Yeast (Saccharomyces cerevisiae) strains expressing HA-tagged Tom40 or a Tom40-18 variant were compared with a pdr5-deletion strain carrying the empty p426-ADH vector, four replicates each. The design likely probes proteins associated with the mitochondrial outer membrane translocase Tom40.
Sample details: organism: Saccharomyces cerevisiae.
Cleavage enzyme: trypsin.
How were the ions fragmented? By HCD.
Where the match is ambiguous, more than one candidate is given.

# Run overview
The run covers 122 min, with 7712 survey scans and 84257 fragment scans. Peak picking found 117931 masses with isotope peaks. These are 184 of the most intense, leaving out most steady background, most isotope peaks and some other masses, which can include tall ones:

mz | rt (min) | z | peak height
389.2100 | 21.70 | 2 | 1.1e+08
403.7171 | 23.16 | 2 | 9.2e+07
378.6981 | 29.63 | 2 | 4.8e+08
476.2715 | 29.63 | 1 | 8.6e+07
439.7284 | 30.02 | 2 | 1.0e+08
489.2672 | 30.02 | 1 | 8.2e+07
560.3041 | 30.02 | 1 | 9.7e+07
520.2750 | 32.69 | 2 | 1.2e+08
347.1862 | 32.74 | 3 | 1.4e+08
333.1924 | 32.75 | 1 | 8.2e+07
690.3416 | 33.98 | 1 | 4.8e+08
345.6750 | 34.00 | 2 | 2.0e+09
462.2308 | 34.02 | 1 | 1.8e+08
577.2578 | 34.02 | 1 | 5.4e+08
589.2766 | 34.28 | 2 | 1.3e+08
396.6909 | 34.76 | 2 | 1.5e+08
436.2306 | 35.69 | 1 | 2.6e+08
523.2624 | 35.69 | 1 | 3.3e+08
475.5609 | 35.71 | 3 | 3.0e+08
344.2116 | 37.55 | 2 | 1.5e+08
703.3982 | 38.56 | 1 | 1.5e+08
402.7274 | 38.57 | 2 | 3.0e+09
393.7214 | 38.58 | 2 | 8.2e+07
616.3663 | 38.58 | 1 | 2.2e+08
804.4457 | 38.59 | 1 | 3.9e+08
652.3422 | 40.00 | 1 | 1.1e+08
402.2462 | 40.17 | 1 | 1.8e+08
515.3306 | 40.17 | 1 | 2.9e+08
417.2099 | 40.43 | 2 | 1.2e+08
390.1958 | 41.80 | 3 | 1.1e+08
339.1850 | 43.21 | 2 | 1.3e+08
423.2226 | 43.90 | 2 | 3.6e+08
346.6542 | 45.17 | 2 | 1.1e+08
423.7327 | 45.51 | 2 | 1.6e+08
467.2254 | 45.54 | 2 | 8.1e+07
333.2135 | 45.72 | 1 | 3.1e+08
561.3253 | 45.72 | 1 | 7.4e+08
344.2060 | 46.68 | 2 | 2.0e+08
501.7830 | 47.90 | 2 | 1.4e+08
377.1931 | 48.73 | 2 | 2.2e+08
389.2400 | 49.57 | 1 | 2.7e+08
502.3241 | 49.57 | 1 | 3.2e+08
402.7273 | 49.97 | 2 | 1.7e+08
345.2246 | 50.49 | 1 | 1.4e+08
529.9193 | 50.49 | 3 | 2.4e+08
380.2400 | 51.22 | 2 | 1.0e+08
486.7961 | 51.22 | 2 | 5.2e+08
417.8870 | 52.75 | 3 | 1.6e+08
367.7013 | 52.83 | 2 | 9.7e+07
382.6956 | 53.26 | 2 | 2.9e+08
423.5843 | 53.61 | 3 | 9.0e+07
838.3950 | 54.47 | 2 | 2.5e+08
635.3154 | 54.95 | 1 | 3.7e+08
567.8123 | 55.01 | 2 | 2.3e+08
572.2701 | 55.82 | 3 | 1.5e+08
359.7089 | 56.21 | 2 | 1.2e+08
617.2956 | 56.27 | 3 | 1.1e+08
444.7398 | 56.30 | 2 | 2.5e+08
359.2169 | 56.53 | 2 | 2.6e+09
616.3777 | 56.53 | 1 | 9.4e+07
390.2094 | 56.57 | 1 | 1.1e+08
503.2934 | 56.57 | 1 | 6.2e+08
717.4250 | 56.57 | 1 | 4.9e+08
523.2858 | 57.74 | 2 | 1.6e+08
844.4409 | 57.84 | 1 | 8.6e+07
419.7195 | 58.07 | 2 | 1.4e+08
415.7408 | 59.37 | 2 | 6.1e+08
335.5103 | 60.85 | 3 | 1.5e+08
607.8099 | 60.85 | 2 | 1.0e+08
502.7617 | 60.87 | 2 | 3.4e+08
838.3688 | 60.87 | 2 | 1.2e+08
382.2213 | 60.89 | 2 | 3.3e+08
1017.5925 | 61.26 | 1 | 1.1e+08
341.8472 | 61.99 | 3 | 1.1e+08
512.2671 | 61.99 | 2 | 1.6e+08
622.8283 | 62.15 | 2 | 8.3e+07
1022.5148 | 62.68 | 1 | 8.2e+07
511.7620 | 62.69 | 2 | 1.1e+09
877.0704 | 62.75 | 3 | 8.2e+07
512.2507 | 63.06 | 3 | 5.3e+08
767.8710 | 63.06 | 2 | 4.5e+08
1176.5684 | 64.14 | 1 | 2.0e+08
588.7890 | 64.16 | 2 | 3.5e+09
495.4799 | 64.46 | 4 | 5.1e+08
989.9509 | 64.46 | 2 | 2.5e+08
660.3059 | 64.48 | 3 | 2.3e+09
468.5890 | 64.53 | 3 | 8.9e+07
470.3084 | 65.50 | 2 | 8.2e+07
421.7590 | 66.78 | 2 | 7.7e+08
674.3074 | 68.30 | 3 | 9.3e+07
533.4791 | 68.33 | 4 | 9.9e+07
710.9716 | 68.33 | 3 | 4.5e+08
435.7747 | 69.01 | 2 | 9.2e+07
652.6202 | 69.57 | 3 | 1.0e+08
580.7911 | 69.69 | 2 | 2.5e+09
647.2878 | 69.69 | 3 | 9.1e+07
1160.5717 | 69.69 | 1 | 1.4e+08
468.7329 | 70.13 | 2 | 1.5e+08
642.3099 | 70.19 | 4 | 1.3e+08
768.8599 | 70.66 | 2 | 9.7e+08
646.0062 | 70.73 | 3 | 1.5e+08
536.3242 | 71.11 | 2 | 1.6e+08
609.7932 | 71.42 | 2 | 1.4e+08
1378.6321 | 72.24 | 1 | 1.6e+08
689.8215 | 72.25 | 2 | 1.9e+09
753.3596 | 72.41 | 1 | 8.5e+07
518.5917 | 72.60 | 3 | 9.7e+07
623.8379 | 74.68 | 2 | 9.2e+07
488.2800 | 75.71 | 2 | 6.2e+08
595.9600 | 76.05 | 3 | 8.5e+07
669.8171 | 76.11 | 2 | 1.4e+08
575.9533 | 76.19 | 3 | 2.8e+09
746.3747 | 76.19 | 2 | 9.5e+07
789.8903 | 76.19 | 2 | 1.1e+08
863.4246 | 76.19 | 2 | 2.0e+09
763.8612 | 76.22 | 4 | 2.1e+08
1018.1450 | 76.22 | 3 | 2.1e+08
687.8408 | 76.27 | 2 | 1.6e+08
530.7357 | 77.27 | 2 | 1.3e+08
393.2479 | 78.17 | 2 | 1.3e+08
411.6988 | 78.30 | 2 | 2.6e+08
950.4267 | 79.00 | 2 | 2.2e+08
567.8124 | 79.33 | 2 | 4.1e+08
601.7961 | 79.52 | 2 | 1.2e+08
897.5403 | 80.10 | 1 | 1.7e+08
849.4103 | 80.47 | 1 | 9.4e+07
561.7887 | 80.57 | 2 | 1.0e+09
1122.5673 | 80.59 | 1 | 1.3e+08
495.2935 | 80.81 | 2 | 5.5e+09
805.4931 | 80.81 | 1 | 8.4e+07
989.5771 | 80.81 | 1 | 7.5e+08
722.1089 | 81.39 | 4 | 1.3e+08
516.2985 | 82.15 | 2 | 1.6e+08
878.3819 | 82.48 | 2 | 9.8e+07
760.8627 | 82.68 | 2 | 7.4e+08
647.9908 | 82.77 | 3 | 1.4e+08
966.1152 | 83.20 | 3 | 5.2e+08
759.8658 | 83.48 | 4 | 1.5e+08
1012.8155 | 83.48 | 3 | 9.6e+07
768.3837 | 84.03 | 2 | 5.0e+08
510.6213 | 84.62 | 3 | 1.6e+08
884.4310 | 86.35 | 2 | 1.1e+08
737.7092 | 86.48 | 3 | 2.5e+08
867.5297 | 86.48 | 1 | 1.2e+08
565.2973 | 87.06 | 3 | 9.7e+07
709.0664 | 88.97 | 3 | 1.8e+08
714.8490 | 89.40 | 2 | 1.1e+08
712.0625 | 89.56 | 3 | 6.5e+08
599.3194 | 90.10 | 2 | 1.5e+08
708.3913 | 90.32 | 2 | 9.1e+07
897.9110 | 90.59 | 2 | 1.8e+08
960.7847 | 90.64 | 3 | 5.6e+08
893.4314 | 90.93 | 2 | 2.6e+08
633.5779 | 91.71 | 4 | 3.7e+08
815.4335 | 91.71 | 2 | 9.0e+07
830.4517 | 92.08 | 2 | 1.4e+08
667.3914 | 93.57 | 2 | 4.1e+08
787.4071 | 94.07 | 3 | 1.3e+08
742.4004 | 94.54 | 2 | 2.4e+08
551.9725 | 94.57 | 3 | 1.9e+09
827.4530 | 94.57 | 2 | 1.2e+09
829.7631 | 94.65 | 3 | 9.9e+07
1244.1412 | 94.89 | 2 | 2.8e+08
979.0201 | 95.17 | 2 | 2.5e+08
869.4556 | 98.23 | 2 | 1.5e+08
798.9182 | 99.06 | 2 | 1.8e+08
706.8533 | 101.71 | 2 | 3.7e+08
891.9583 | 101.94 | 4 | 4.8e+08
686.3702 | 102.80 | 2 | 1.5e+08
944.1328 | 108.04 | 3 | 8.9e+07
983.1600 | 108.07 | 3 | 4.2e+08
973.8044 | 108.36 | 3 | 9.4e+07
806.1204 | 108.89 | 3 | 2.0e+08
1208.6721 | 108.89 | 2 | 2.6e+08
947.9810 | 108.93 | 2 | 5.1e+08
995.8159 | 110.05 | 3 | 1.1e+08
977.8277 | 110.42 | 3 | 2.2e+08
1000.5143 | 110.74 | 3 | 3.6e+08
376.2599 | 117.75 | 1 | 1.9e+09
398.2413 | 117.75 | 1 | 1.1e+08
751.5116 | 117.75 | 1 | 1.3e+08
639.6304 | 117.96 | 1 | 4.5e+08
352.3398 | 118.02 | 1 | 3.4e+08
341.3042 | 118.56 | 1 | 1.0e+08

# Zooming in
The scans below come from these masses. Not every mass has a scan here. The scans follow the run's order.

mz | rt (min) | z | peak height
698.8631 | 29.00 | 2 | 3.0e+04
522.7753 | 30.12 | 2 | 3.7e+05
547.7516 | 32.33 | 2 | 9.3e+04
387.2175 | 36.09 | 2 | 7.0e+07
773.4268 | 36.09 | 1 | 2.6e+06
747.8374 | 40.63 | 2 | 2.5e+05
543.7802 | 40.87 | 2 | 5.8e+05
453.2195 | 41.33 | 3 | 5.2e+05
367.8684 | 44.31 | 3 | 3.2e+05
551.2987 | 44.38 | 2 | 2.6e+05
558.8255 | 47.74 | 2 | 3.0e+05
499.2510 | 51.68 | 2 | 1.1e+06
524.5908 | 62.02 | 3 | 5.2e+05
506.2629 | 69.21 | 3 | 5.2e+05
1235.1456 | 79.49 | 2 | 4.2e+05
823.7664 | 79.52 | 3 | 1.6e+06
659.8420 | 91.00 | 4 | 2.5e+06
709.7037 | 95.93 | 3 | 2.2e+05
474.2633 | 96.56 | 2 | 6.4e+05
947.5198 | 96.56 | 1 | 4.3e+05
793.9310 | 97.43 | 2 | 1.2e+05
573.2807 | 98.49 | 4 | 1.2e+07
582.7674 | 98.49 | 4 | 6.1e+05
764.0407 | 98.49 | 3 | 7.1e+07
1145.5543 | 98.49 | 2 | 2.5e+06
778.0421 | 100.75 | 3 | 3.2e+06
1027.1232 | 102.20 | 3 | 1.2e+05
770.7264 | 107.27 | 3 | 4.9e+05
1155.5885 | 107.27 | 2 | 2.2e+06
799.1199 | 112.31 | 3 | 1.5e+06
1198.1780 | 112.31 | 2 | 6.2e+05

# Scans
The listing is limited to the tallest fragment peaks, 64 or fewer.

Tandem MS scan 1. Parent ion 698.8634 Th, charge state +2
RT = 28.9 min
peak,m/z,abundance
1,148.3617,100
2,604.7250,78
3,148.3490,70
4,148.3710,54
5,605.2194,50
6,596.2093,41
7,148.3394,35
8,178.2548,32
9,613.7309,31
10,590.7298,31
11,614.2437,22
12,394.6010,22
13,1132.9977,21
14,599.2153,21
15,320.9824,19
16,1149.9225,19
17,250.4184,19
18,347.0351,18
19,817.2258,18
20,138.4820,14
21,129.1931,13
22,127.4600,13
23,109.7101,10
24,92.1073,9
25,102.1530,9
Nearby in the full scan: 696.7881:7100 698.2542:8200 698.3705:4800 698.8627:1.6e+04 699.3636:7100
Best match: DGDPTQIELRPR (0.45) / something else (0.55)
Assignments:
614.2437,b6

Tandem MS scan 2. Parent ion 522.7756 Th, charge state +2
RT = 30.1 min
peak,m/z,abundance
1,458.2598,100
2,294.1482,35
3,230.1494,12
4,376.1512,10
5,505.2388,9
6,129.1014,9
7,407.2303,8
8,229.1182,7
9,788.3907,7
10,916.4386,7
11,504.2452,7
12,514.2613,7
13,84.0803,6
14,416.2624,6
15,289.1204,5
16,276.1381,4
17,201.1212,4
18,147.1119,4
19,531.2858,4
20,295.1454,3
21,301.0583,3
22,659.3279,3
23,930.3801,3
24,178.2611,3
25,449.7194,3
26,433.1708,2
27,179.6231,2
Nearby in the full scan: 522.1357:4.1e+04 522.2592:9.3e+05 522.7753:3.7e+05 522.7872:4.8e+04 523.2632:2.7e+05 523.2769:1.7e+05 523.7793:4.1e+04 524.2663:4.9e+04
Best match: KQEQDQIR (0.90)
Assignments:
84.0803,imm. K-17
416.2624,y3
449.7194,y7-18^2
514.2613,b4
531.2858,y4
788.3907,y6
916.4386,y7

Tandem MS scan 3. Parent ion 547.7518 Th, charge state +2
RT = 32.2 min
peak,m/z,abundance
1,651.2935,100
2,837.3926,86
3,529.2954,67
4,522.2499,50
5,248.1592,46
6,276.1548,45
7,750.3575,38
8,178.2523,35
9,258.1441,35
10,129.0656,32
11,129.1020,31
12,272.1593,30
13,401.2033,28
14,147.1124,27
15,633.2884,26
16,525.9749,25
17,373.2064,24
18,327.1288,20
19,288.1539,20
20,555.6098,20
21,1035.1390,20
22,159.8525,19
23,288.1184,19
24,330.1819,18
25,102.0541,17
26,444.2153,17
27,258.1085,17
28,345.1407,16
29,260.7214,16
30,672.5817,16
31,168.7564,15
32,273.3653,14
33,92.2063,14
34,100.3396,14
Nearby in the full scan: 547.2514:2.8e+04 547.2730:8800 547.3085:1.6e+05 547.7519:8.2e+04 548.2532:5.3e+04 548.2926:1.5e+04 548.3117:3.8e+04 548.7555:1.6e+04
Best match: AGESVESSNSK (0.99)
Assignments:
102.0541,imm. E
129.0656,b2
129.1020,y1-18
147.1124,y1
258.1085,b3
327.1288,b4-18
345.1407,b4
522.2499,y5
633.2884,y6-18
651.2935,y6
750.3575,y7
837.3926,y8

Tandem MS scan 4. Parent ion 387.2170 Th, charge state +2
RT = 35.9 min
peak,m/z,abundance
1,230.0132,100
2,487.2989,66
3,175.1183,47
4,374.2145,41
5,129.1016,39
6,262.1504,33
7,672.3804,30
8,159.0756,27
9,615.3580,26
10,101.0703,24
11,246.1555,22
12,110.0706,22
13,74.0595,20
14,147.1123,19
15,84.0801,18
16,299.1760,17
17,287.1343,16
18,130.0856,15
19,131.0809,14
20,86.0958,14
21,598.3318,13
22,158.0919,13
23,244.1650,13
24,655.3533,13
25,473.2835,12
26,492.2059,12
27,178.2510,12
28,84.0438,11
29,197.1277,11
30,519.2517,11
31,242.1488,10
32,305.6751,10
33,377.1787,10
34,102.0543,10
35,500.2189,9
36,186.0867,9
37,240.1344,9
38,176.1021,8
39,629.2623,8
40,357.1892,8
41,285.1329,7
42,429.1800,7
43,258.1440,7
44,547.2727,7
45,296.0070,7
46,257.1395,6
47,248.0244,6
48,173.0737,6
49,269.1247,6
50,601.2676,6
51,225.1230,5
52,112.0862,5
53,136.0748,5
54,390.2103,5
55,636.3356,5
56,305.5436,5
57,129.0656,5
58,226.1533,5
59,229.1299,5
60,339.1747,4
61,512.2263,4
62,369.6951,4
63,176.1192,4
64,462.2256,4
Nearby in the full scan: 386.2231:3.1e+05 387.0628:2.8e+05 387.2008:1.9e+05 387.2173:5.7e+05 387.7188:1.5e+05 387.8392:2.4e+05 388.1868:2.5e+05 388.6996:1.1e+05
Best match: TGQIQAR (0.99)
Assignments:
74.0595,a1
84.0438,imm. Q-17
86.0958,imm. L/I
101.0703,imm. Q
112.0862,imm. R-17
131.0809,a2
158.0919,y1-17
159.0756,b2
175.1183,y1
176.1192,y1 isotope
229.1299,y2-17
246.1555,y2
269.1247,b3-18
287.1343,b3
357.1892,y3-17
374.2145,y3
487.2989,y4
598.3318,y5-17
615.3580,y5
655.3533,y6-17
672.3804,y6

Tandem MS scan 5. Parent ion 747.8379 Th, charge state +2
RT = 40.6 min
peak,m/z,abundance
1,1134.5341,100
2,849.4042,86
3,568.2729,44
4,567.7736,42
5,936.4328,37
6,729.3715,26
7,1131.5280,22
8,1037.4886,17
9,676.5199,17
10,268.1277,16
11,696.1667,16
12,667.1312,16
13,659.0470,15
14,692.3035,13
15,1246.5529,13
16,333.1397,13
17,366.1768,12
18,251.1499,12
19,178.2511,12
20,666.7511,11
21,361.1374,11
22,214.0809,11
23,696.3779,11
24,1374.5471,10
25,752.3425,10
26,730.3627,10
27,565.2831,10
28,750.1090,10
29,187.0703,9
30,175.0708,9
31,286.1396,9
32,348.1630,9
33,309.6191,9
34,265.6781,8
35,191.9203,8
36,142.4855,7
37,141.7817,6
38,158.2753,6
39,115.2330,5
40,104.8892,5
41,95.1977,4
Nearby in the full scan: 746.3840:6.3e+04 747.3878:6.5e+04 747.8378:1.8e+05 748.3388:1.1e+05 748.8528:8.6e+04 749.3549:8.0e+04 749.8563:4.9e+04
Best match: SSGEPTSPSTSSNTR (0.90)
Assignments:
175.0708,b2
187.0703,internal GE
214.0809,b3-18
268.1277,internal PTS-18
286.1396,internal PTS
333.1397,a4
361.1374,b4
567.7736,y11^2
568.2729,y11^2 isotope
752.3425,y7
849.4042,y8
936.4328,y9
1037.4886,y10
1134.5341,y11
1246.5529,y12-17

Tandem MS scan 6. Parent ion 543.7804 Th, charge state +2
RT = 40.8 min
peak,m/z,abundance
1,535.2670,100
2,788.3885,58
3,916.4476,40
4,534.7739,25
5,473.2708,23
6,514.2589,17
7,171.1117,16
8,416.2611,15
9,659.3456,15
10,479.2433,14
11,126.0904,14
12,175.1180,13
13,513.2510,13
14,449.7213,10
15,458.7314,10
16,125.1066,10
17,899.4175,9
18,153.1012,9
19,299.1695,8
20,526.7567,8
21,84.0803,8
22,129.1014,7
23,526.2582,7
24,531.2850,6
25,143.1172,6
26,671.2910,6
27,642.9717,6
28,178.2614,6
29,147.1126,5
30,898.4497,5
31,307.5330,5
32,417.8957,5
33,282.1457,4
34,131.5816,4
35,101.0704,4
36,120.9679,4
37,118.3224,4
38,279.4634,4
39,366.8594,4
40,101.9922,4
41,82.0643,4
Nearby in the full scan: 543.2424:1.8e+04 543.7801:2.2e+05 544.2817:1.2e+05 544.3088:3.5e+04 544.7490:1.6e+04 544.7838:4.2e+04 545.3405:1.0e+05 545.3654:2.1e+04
Compared with scan 2, the neutral mass is about 42.01 Da heavier. Shared peaks include scan 2's y3, y4, y6 and y7.
Best match: [+42.0106]-KQEQDQIR (0.90)
Assignments:
84.0803,imm. K-17
101.0704,imm. Q
143.1172,a1
171.1117,b1
175.1180,y1
282.1457,b2-17
299.1695,b2
416.2611,y3
449.7213,y7-18^2
458.7314,y7^2
514.2589,y4-17
531.2850,y4
534.7739,precursor-18^2
535.2670,precursor-17^2
659.3456,y5
671.2910,b5
788.3885,y6
898.4497,y7-18
899.4175,y7-17
916.4476,y7

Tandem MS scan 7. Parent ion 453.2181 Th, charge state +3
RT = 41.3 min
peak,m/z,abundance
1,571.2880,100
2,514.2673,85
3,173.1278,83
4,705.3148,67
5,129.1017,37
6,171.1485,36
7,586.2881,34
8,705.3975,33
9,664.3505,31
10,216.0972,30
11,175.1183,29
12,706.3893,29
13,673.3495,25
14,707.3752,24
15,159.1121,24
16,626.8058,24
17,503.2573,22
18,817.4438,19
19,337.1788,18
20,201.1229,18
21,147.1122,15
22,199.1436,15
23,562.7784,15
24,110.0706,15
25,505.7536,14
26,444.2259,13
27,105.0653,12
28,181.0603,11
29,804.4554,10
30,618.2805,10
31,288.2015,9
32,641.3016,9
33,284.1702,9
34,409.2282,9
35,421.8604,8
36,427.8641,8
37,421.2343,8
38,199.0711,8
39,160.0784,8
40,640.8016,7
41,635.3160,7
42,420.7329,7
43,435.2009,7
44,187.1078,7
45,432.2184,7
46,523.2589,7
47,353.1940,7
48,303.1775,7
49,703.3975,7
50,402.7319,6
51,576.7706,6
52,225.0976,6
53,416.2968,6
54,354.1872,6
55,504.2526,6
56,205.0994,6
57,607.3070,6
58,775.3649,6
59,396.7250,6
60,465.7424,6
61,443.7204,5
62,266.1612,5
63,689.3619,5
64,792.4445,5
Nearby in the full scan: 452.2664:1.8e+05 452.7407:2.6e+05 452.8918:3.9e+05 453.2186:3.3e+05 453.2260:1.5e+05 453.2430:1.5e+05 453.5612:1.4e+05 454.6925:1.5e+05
Best match: NDSSHPIWHHK (0.90)
Assignments:
110.0706,imm. H
129.1017,y1-18
147.1122,y1
266.1612,y2-18
284.1702,y2
409.2282,y6^2
607.3070,y4
817.4438,y6

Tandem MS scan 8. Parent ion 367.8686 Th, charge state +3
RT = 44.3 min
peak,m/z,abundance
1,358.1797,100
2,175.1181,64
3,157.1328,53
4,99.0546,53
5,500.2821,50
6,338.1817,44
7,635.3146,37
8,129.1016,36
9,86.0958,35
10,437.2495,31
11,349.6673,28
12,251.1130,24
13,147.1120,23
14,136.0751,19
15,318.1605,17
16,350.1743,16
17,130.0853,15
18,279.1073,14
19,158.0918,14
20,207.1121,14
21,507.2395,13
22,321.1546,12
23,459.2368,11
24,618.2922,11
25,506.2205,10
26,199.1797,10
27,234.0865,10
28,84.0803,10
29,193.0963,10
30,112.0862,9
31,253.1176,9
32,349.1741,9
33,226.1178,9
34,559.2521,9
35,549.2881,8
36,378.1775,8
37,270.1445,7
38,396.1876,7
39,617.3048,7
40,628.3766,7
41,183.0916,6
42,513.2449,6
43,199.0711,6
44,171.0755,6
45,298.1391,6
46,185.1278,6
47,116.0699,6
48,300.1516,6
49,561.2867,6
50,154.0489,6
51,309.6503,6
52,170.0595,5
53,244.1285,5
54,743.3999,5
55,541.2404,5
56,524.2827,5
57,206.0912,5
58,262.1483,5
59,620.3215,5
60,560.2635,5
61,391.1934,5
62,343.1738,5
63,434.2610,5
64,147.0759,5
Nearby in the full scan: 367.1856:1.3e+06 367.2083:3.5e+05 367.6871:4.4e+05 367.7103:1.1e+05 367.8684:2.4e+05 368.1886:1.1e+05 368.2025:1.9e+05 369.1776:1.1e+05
Best match: AISSDKPIDR (0.99)
Assignments:
84.0803,imm. K-17
86.0958,imm. L/I
112.0862,imm. R-17
157.1328,a2
158.0918,y1-17
175.1181,y1
185.1278,b2
459.2368,y8^2
500.2821,y4
628.3766,y5
743.3999,y6

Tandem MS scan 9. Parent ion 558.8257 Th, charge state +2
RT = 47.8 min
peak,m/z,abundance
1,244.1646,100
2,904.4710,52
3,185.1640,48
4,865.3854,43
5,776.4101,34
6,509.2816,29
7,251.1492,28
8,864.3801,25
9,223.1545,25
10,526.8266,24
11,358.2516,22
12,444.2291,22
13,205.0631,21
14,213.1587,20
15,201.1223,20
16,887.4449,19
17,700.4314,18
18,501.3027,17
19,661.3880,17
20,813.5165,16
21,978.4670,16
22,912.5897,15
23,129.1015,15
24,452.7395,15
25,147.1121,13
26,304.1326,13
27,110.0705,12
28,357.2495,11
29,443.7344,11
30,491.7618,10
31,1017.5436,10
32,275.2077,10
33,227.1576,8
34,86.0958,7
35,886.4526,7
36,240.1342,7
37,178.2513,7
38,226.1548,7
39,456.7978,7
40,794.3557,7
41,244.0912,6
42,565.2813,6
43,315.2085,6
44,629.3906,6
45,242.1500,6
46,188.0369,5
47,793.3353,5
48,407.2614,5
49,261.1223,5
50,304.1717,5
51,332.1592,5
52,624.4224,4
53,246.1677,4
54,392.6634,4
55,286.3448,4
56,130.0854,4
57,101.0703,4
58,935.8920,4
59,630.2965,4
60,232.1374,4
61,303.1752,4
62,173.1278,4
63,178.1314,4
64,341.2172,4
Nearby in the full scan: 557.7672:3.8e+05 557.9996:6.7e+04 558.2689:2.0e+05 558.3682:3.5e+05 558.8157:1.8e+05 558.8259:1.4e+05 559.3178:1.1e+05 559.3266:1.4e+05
Best match: GM[+15.9949]VLAKPGTVK (0.99)
Assignments:
86.0958,imm. L/I
129.1015,y1-18
130.0854,y1-17
147.1121,y1
205.0631,b2
240.1342,b3-64
242.1500,y5-18^2
304.1326,b3
407.2614,y8^2
456.7978,y9^2
501.3027,y5
526.8266,precursor-64^2
629.3906,y6
700.4314,y7
813.5165,y8
912.5897,y9

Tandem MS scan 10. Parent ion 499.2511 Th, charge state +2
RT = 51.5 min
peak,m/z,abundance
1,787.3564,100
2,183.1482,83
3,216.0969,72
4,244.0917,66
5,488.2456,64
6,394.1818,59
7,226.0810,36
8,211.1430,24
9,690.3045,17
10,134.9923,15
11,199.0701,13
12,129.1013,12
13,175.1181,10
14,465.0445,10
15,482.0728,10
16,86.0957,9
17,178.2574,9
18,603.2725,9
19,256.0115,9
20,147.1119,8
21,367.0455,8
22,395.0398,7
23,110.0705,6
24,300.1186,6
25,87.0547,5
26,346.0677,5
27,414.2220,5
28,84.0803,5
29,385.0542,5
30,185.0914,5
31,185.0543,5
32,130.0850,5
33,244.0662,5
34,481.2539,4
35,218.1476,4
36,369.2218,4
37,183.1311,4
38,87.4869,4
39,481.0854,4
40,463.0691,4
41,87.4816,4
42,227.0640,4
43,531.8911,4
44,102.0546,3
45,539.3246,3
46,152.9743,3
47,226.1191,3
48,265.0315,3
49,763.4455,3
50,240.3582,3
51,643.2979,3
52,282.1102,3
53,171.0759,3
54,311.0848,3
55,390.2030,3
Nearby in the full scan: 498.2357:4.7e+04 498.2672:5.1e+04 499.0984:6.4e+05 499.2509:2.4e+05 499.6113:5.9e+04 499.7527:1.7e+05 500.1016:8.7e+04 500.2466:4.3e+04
Best match: PIPSDPSER (0.99)
Assignments:
86.0957,imm. L/I
102.0546,imm. E
175.1181,y1
183.1482,a2
185.0914,internal PS
211.1430,b2
282.1102,internal PSD-18
300.1186,internal PSD
394.1818,y7^2
488.2456,y4
603.2725,y5
690.3045,y6
787.3564,y7

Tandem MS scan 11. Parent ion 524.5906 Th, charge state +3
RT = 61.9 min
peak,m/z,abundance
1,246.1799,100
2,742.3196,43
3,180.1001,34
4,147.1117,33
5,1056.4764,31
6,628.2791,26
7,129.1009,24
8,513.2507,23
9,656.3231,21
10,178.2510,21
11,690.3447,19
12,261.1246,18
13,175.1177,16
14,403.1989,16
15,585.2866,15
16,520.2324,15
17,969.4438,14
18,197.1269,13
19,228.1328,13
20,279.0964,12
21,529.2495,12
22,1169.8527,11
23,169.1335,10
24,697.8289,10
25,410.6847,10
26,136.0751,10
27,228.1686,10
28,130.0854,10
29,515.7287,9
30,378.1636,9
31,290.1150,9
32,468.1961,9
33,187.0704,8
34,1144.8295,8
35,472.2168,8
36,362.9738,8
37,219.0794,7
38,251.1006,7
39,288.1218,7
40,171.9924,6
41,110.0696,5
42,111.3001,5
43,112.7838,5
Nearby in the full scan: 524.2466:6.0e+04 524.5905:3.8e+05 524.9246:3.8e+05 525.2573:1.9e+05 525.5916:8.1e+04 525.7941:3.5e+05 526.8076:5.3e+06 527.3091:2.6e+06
Best match: IM[+15.9949]AALSNLNDSNHR (0.99)
Assignments:
110.0696,imm. H
175.1177,y1
197.1269,b2-64
261.1246,b2
290.1150,internal M[+15.9949]AA
403.1989,b4
513.2507,y4
520.2324,y9-17^2
585.2866,y10^2
628.2791,y5
656.3231,y12^2
742.3196,y6
969.4438,y8
1056.4764,y9

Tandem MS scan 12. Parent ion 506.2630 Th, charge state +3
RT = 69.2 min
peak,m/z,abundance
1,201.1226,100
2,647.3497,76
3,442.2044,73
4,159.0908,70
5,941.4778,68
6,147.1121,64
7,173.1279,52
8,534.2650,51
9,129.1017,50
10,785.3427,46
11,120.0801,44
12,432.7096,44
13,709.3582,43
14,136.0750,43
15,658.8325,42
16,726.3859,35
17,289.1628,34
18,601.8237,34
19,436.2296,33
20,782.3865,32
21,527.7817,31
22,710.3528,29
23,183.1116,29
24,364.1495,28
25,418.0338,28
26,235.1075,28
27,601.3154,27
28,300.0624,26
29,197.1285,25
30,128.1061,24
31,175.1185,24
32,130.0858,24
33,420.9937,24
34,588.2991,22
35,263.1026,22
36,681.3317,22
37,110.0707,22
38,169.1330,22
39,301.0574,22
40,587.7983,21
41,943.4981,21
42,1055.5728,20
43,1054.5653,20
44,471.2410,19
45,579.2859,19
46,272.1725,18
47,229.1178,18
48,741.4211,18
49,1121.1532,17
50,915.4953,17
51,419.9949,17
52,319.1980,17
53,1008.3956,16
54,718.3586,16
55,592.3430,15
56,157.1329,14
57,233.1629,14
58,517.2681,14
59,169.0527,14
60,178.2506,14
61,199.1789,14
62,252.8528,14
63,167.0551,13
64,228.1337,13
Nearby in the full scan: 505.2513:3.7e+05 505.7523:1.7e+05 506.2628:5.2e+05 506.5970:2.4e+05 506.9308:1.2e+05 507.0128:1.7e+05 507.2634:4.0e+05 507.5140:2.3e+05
Best match: VTDFLSQHQNSIK (0.99)
Assignments:
110.0707,imm. H
120.0801,imm. F
129.1017,y1-18
130.0858,y1-17
147.1121,y1
173.1279,a2
183.1116,b2-18
201.1226,b2
364.1495,internal TDF
471.2410,y8^2
527.7817,y9^2
601.3154,y10^2
658.8325,y11^2
709.3582,y12^2
726.3859,y6
941.4778,y8
1054.5653,y9
1055.5728,y9 isotope

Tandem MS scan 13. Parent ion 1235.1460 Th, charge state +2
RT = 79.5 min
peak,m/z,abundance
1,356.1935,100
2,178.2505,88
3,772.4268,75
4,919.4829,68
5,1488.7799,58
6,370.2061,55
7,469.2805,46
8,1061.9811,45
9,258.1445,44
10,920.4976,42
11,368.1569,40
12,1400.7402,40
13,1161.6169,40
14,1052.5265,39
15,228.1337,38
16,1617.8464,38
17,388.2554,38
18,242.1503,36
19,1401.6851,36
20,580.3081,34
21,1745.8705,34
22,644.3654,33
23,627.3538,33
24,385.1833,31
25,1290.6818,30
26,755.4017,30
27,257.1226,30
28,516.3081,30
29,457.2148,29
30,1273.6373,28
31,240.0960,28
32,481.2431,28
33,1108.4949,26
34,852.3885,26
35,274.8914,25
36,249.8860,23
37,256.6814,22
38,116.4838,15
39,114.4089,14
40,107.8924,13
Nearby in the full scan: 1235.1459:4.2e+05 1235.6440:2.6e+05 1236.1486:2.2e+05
Best match: VQQLQQQQAQQELFQQQLQK (0.99)
Assignments:
228.1337,b2
242.1503,internal QL
257.1226,internal QQ
258.1445,y2-17
356.1935,b3
370.2061,internal QQL
385.1833,internal QQQ
388.2554,y3
469.2805,b4
516.3081,y4
580.3081,b5-17
627.3538,y5-17
644.3654,y5
755.4017,y6-17
772.4268,y6
919.4829,y7
1161.6169,y9
1400.7402,y11-17
1488.7799,y12

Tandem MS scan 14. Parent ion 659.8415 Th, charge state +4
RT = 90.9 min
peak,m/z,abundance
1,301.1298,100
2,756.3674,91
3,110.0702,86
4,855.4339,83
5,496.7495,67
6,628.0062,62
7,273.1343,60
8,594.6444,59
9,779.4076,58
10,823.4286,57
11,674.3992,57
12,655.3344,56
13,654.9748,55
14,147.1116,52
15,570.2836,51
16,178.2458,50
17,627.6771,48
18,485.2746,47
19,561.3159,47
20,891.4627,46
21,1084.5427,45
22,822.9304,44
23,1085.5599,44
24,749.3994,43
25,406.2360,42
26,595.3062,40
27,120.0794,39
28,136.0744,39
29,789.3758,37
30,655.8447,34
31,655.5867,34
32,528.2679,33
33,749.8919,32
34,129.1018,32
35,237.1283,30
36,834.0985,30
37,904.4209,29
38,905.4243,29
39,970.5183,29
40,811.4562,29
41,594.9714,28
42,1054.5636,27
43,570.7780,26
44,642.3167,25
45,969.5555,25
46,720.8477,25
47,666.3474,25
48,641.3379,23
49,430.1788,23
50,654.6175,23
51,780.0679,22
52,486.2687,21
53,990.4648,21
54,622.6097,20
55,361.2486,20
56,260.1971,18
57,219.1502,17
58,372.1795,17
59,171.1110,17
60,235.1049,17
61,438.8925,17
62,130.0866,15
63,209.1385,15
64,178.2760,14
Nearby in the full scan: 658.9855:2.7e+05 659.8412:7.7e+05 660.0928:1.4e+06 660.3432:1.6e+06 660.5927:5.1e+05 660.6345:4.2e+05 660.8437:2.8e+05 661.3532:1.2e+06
Best match: HYAGVLDVHFVSNIDGTHIAETLK (0.99)
Assignments:
110.0702,imm. H
120.0794,imm. F
129.1018,y1-18
130.0866,y1-17
136.0744,imm. Y
147.1116,y1
235.1049,internal YA
260.1971,y2
273.1343,a2
301.1298,b2
361.2486,y3
406.2360,y7^2
485.2746,y9^2
496.7495,b9^2
561.3159,y5
570.2836,b10^2
594.6444,y16^3
627.6771,y17^3
628.0062,y17^3 isotope
641.3379,b6
654.9748,b18^3
655.3344,precursor-18^4
655.5867,precursor-17^4
674.3992,y6
749.3994,y14^2
756.3674,b7
779.4076,y22^3
811.4562,y7
822.9304,y15^2
823.4286,y15^2 isotope
855.4339,b8
891.4627,y16^2
969.5555,y9
1084.5427,y10

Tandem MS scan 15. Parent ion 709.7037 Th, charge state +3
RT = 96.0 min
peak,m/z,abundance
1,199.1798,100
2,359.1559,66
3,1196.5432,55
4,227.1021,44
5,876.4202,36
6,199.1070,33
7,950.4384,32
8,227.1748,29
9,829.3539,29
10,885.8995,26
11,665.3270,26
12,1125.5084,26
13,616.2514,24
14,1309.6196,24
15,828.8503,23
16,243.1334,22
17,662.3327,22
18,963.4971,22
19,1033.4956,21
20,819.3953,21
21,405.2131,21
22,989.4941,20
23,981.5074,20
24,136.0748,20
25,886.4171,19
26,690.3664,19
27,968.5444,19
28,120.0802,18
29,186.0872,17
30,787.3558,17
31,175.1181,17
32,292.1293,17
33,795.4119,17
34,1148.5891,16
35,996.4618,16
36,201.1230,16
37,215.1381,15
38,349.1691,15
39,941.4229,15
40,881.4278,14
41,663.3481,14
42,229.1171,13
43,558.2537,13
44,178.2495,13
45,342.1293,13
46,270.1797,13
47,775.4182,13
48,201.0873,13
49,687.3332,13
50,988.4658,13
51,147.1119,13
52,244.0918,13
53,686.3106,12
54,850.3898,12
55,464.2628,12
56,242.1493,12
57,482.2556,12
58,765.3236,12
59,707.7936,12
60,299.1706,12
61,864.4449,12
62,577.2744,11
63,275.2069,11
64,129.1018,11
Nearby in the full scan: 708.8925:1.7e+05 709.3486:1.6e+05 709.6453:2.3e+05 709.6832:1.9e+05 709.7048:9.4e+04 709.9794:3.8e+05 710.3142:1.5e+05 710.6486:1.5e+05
Best match: AAIAHPSFVSIEEIEAIDSK (0.90)
Assignments:
120.0802,imm. F
129.1018,y1-18
147.1119,y1
349.1691,y3
464.2628,b5
482.2556,b10-18^2
662.3327,y6
775.4182,y7
795.4119,b8
963.4971,b10-18
981.5074,b10
1033.4956,y9

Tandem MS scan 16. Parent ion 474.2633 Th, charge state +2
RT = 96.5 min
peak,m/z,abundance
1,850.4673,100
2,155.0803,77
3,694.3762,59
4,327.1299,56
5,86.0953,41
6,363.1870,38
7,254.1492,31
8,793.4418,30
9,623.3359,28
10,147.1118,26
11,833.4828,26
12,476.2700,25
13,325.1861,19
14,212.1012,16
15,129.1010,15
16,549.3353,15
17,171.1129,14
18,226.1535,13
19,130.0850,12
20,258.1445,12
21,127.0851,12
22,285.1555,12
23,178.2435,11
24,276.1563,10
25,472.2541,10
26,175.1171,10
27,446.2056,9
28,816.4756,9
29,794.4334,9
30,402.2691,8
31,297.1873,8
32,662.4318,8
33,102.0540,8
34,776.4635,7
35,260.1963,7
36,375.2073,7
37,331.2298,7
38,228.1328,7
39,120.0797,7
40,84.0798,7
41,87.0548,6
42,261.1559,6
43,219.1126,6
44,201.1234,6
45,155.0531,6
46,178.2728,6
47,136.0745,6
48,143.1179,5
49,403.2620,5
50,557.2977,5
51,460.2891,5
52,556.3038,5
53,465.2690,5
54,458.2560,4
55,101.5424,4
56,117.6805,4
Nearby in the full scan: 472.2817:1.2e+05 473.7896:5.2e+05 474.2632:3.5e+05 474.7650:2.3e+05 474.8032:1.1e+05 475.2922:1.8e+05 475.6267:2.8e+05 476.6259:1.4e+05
Best match: PGVAFLSEK (0.99)
Assignments:
84.0798,imm. K-17
86.0953,imm. L/I
102.0540,imm. E
120.0797,imm. F
127.0851,a2
129.1010,y1-18
130.0850,y1-17
143.1179,internal VA-28
147.1118,y1
155.0803,b2
171.1129,internal VA
201.1234,internal LS
219.1126,internal AF
226.1535,a3
228.1328,internal GVA
254.1492,b3
258.1445,y2-18
276.1563,y2
325.1861,b4
363.1870,y3
458.2560,y4-18
472.2541,b5
476.2700,y4
623.3359,y5
694.3762,y6
793.4418,y7
850.4673,y8

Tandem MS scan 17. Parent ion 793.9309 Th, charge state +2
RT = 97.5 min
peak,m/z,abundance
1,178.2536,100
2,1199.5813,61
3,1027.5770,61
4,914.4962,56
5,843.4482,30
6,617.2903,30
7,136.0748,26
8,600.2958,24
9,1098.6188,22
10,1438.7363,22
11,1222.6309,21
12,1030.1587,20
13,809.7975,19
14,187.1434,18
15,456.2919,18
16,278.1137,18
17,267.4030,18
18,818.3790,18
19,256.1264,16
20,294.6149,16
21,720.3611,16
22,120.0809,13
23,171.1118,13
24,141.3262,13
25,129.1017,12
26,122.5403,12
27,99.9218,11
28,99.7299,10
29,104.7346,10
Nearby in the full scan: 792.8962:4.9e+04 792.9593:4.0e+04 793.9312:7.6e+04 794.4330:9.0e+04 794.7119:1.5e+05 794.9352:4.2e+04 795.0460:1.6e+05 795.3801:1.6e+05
Best match: IFNNAIALLPETDR (0.90)
Assignments:
120.0809,imm. F
617.2903,y5
914.4962,y8
1027.5770,y9
1098.6188,y10

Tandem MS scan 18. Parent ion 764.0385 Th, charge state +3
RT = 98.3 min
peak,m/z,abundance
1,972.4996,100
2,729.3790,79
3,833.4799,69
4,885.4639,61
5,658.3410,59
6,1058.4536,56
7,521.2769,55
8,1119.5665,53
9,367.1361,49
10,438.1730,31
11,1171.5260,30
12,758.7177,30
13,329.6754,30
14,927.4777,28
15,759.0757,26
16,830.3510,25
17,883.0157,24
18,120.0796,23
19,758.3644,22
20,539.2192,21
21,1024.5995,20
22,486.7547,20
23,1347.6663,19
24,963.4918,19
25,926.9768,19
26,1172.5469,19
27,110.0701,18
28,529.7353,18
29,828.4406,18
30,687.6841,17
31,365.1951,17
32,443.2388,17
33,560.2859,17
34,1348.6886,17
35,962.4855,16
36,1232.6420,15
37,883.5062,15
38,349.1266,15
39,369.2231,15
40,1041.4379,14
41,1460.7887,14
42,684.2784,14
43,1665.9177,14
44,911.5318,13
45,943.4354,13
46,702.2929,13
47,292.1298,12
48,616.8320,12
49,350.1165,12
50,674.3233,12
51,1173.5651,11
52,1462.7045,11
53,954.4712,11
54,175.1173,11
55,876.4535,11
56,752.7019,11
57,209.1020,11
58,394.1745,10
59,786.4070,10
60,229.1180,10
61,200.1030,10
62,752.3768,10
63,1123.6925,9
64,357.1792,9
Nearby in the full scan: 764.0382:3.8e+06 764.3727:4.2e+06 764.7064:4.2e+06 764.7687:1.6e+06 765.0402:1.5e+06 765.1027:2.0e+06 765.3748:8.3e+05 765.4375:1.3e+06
Best match: DNHATYQLDLFSGVAHGFAAR (0.99)
Assignments:
110.0701,imm. H
120.0796,imm. F
175.1173,y1
209.1020,internal HA
229.1180,internal LD
292.1298,internal YQ
329.6754,y6^2
349.1266,b3-18
350.1165,b3-17
357.1792,internal QLD
365.1951,y7^2
367.1361,b3
438.1730,b4
443.2388,y9^2
486.7547,y10^2
521.2769,y5
529.7353,b9^2
539.2192,b5
560.2859,y11^2
616.8320,y12^2
658.3410,y6
684.2784,b6-18
687.6841,y19^3
702.2929,b6
729.3790,y7
758.3644,precursor-17^3
786.4070,y15-17^2
828.4406,y8
830.3510,b7
876.4535,y16^2
885.4639,y9
926.9768,y17^2
927.4777,y17^2 isotope
943.4354,b8
962.4855,y18^2
972.4996,y10
1041.4379,b9-17
1058.4536,b9
1119.5665,y11
1171.5260,b10
1232.6420,y12
1347.6663,y13
1460.7887,y14

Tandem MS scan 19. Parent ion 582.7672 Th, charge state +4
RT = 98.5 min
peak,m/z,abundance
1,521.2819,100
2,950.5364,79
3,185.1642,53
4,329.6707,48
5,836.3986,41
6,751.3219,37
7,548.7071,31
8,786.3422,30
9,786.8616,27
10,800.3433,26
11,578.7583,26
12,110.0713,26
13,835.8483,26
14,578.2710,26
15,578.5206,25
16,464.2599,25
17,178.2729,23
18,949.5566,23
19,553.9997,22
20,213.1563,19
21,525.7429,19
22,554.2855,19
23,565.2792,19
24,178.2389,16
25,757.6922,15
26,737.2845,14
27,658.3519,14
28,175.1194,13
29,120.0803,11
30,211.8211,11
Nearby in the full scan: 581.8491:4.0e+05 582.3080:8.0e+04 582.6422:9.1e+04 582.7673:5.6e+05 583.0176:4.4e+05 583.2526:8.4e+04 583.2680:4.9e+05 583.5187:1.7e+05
Best match: DNHATYQLDLFSGVAHGFAAR plus a calcium ion in place of two protons (+37.947 Da), site not determined (0.40) / something else (0.60)
Assignments:
110.0713,imm. H
120.0803,imm. F
175.1194,y1
329.6707,y6^2
464.2599,y4
521.2819,y5
548.7071,b9^2
578.2710,precursor-18^4
578.5206,precursor-17^4
658.3519,y6
800.3433,b14^2
835.8483,b15^2

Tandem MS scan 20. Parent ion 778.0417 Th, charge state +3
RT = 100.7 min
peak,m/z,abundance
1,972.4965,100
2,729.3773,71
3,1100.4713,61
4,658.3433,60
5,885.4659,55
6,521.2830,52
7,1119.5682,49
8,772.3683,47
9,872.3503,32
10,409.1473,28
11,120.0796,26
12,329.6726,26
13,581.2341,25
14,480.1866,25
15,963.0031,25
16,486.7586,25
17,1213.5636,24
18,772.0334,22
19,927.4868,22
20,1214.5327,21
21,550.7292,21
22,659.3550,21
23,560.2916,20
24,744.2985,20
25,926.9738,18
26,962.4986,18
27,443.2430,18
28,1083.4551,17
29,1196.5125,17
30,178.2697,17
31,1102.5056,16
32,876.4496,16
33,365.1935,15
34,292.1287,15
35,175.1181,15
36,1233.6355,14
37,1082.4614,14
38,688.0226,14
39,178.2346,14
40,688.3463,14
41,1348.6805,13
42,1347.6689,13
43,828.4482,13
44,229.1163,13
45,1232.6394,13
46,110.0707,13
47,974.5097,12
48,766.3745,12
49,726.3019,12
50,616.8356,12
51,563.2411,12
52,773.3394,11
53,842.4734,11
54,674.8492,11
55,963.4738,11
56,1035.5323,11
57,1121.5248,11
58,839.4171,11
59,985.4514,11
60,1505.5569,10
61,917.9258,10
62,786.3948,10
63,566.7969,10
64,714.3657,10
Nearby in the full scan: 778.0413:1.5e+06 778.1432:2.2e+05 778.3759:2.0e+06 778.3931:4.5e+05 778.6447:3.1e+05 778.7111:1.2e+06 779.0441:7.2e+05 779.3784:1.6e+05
Compared with scan 18, the neutral mass is about 42.01 Da heavier. Recurring here: scan 18's y11, y11^2, y12, y12^2, y13, y16^2, y17^2 and y18^2. Moved by the same mass: that scan's b3 to 409.1473, b4 to 480.1866, b5 to 581.2341, b6 to 744.2985, b7 to 872.3503.
Best match: [+42.0106]-DNHATYQLDLFSGVAHGFAAR (0.70) / something else (0.30)
Assignments:
110.0707,imm. H
120.0796,imm. F
175.1181,y1
292.1287,internal YQ
329.6726,y6^2
365.1935,y7^2
409.1473,b3
443.2430,y9^2
480.1866,b4
486.7586,y10^2
521.2830,y5
550.7292,b9^2
560.2916,y11^2
581.2341,b5
616.8356,y12^2
658.3433,y6
729.3773,y7
744.2985,b6
772.0334,precursor-18^3
772.3683,precursor-17^3
786.3948,y15-17^2
828.4482,y8
872.3503,b7
876.4496,y16^2
885.4659,y9
926.9738,y17^2
962.4986,y18^2
963.0031,y18^2 isotope
972.4965,y10
985.4514,b8
1082.4614,b9-18
1083.4551,b9-17
1100.4713,b9
1119.5682,y11
1196.5125,b10-17
1213.5636,b10
1232.6394,y12
1233.6355,y12 isotope
1347.6689,y13
1348.6805,y13 isotope

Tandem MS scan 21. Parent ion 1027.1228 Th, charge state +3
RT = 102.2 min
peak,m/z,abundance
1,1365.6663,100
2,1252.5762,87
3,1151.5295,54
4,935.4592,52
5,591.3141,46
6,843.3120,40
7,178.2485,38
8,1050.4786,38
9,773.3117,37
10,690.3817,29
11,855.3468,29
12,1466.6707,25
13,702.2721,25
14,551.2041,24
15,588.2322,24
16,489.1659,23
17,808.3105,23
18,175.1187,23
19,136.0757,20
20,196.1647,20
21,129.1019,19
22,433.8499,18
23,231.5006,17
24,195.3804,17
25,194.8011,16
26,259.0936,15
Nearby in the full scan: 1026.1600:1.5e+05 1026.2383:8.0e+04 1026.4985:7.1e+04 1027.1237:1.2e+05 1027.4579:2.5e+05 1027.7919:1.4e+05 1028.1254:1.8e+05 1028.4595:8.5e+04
Best match: YSGNEEYPEM[+15.9949]DVNAVLTTDNMVSEVTR (0.90)
Assignments:
136.0757,imm. Y
175.1187,y1
259.0936,internal EE
489.1659,internal PEM[+15.9949]D
551.2041,b5
588.2322,internal PEM[+15.9949]DV
591.3141,y5
690.3817,y6
702.2721,internal PEM[+15.9949]DVN
843.3120,b7
935.4592,y8
1050.4786,y9
1151.5295,y10
1252.5762,y11
1365.6663,y12

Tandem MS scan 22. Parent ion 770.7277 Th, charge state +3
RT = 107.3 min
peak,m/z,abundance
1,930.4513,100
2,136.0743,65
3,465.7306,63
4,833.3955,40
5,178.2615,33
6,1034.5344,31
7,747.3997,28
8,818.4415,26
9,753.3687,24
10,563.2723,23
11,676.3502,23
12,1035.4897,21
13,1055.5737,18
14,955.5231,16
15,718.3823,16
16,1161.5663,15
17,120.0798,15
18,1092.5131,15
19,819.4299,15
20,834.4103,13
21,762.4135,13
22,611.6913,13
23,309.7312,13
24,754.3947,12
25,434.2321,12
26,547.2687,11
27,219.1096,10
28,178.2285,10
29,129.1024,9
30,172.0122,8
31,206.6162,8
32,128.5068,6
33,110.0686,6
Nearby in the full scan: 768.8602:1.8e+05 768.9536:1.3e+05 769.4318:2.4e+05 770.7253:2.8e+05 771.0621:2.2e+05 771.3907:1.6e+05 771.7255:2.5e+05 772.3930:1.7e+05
Best match: GPIELLQFGVYYPN[+0.9840]GESNALK (0.85) / something else (0.15)
Assignments:
120.0798,imm. F
129.1024,y1-18
136.0743,imm. Y
465.7306,y9^2
547.2687,y10^2
718.3823,y7
833.3955,y8
930.4513,y9
955.5231,b9

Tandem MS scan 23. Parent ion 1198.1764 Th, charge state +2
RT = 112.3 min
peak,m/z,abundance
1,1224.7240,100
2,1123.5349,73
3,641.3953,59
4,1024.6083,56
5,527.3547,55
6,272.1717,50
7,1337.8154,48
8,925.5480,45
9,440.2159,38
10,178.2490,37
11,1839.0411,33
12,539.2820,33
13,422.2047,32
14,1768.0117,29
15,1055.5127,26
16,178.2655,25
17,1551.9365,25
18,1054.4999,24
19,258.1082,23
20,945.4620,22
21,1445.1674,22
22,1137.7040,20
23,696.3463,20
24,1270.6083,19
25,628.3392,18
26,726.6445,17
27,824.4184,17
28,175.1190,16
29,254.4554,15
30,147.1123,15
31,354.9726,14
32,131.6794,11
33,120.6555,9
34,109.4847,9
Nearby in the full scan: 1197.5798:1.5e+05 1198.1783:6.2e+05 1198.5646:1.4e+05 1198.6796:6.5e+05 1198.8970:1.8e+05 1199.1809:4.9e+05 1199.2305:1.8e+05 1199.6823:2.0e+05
Best match: EIQSVASETLISIVNAVNPVAIK (0.99)
Assignments:
147.1123,y1
440.2159,b4-18
527.3547,y5
539.2820,b5-18
628.3392,b6
641.3953,y6
925.5480,y9
945.4620,b9
1024.6083,y10
1137.7040,y11
1224.7240,y12
1337.8154,y13
1551.9365,y15
1768.0117,y17
1839.0411,y18

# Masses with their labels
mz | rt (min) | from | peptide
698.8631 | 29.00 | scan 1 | DGDPTQIELRPR (only a guess)
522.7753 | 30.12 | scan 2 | KQEQDQIR
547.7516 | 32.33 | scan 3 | AGESVESSNSK
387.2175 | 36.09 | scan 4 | TGQIQAR
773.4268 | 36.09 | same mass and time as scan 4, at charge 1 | TGQIQAR
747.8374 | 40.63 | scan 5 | SSGEPTSPSTSSNTR
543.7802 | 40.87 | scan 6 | [+42.0106]-KQEQDQIR
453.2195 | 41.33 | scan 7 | NDSSHPIWHHK
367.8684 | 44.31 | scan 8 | AISSDKPIDR
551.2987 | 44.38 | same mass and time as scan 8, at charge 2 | AISSDKPIDR
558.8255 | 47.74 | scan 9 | GM[+15.9949]VLAKPGTVK
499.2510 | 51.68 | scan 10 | PIPSDPSER
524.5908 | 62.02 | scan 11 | IM[+15.9949]AALSNLNDSNHR
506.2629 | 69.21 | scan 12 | VTDFLSQHQNSIK
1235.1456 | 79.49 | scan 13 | VQQLQQQQAQQELFQQQLQK
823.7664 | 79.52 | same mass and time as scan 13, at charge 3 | VQQLQQQQAQQELFQQQLQK
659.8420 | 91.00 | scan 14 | HYAGVLDVHFVSNIDGTHIAETLK
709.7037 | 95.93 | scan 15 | AAIAHPSFVSIEEIEAIDSK
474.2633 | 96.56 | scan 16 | PGVAFLSEK
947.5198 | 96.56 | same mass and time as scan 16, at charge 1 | PGVAFLSEK
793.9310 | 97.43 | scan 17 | IFNNAIALLPETDR
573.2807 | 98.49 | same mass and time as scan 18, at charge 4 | DNHATYQLDLFSGVAHGFAAR
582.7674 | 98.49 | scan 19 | DNHATYQLDLFSGVAHGFAAR plus a calcium ion in place of two protons (+37.947 Da), site not determined (only a guess)
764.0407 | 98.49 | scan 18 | DNHATYQLDLFSGVAHGFAAR
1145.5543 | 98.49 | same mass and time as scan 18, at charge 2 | DNHATYQLDLFSGVAHGFAAR
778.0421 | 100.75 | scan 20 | [+42.0106]-DNHATYQLDLFSGVAHGFAAR (uncertain)
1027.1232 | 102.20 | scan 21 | YSGNEEYPEM[+15.9949]DVNAVLTTDNMVSEVTR
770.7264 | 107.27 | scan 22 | GPIELLQFGVYYPN[+0.9840]GESNALK
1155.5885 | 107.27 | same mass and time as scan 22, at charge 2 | GPIELLQFGVYYPN[+0.9840]GESNALK
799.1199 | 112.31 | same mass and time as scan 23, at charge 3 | EIQSVASETLISIVNAVNPVAIK
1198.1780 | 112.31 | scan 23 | EIQSVASETLISIVNAVNPVAIK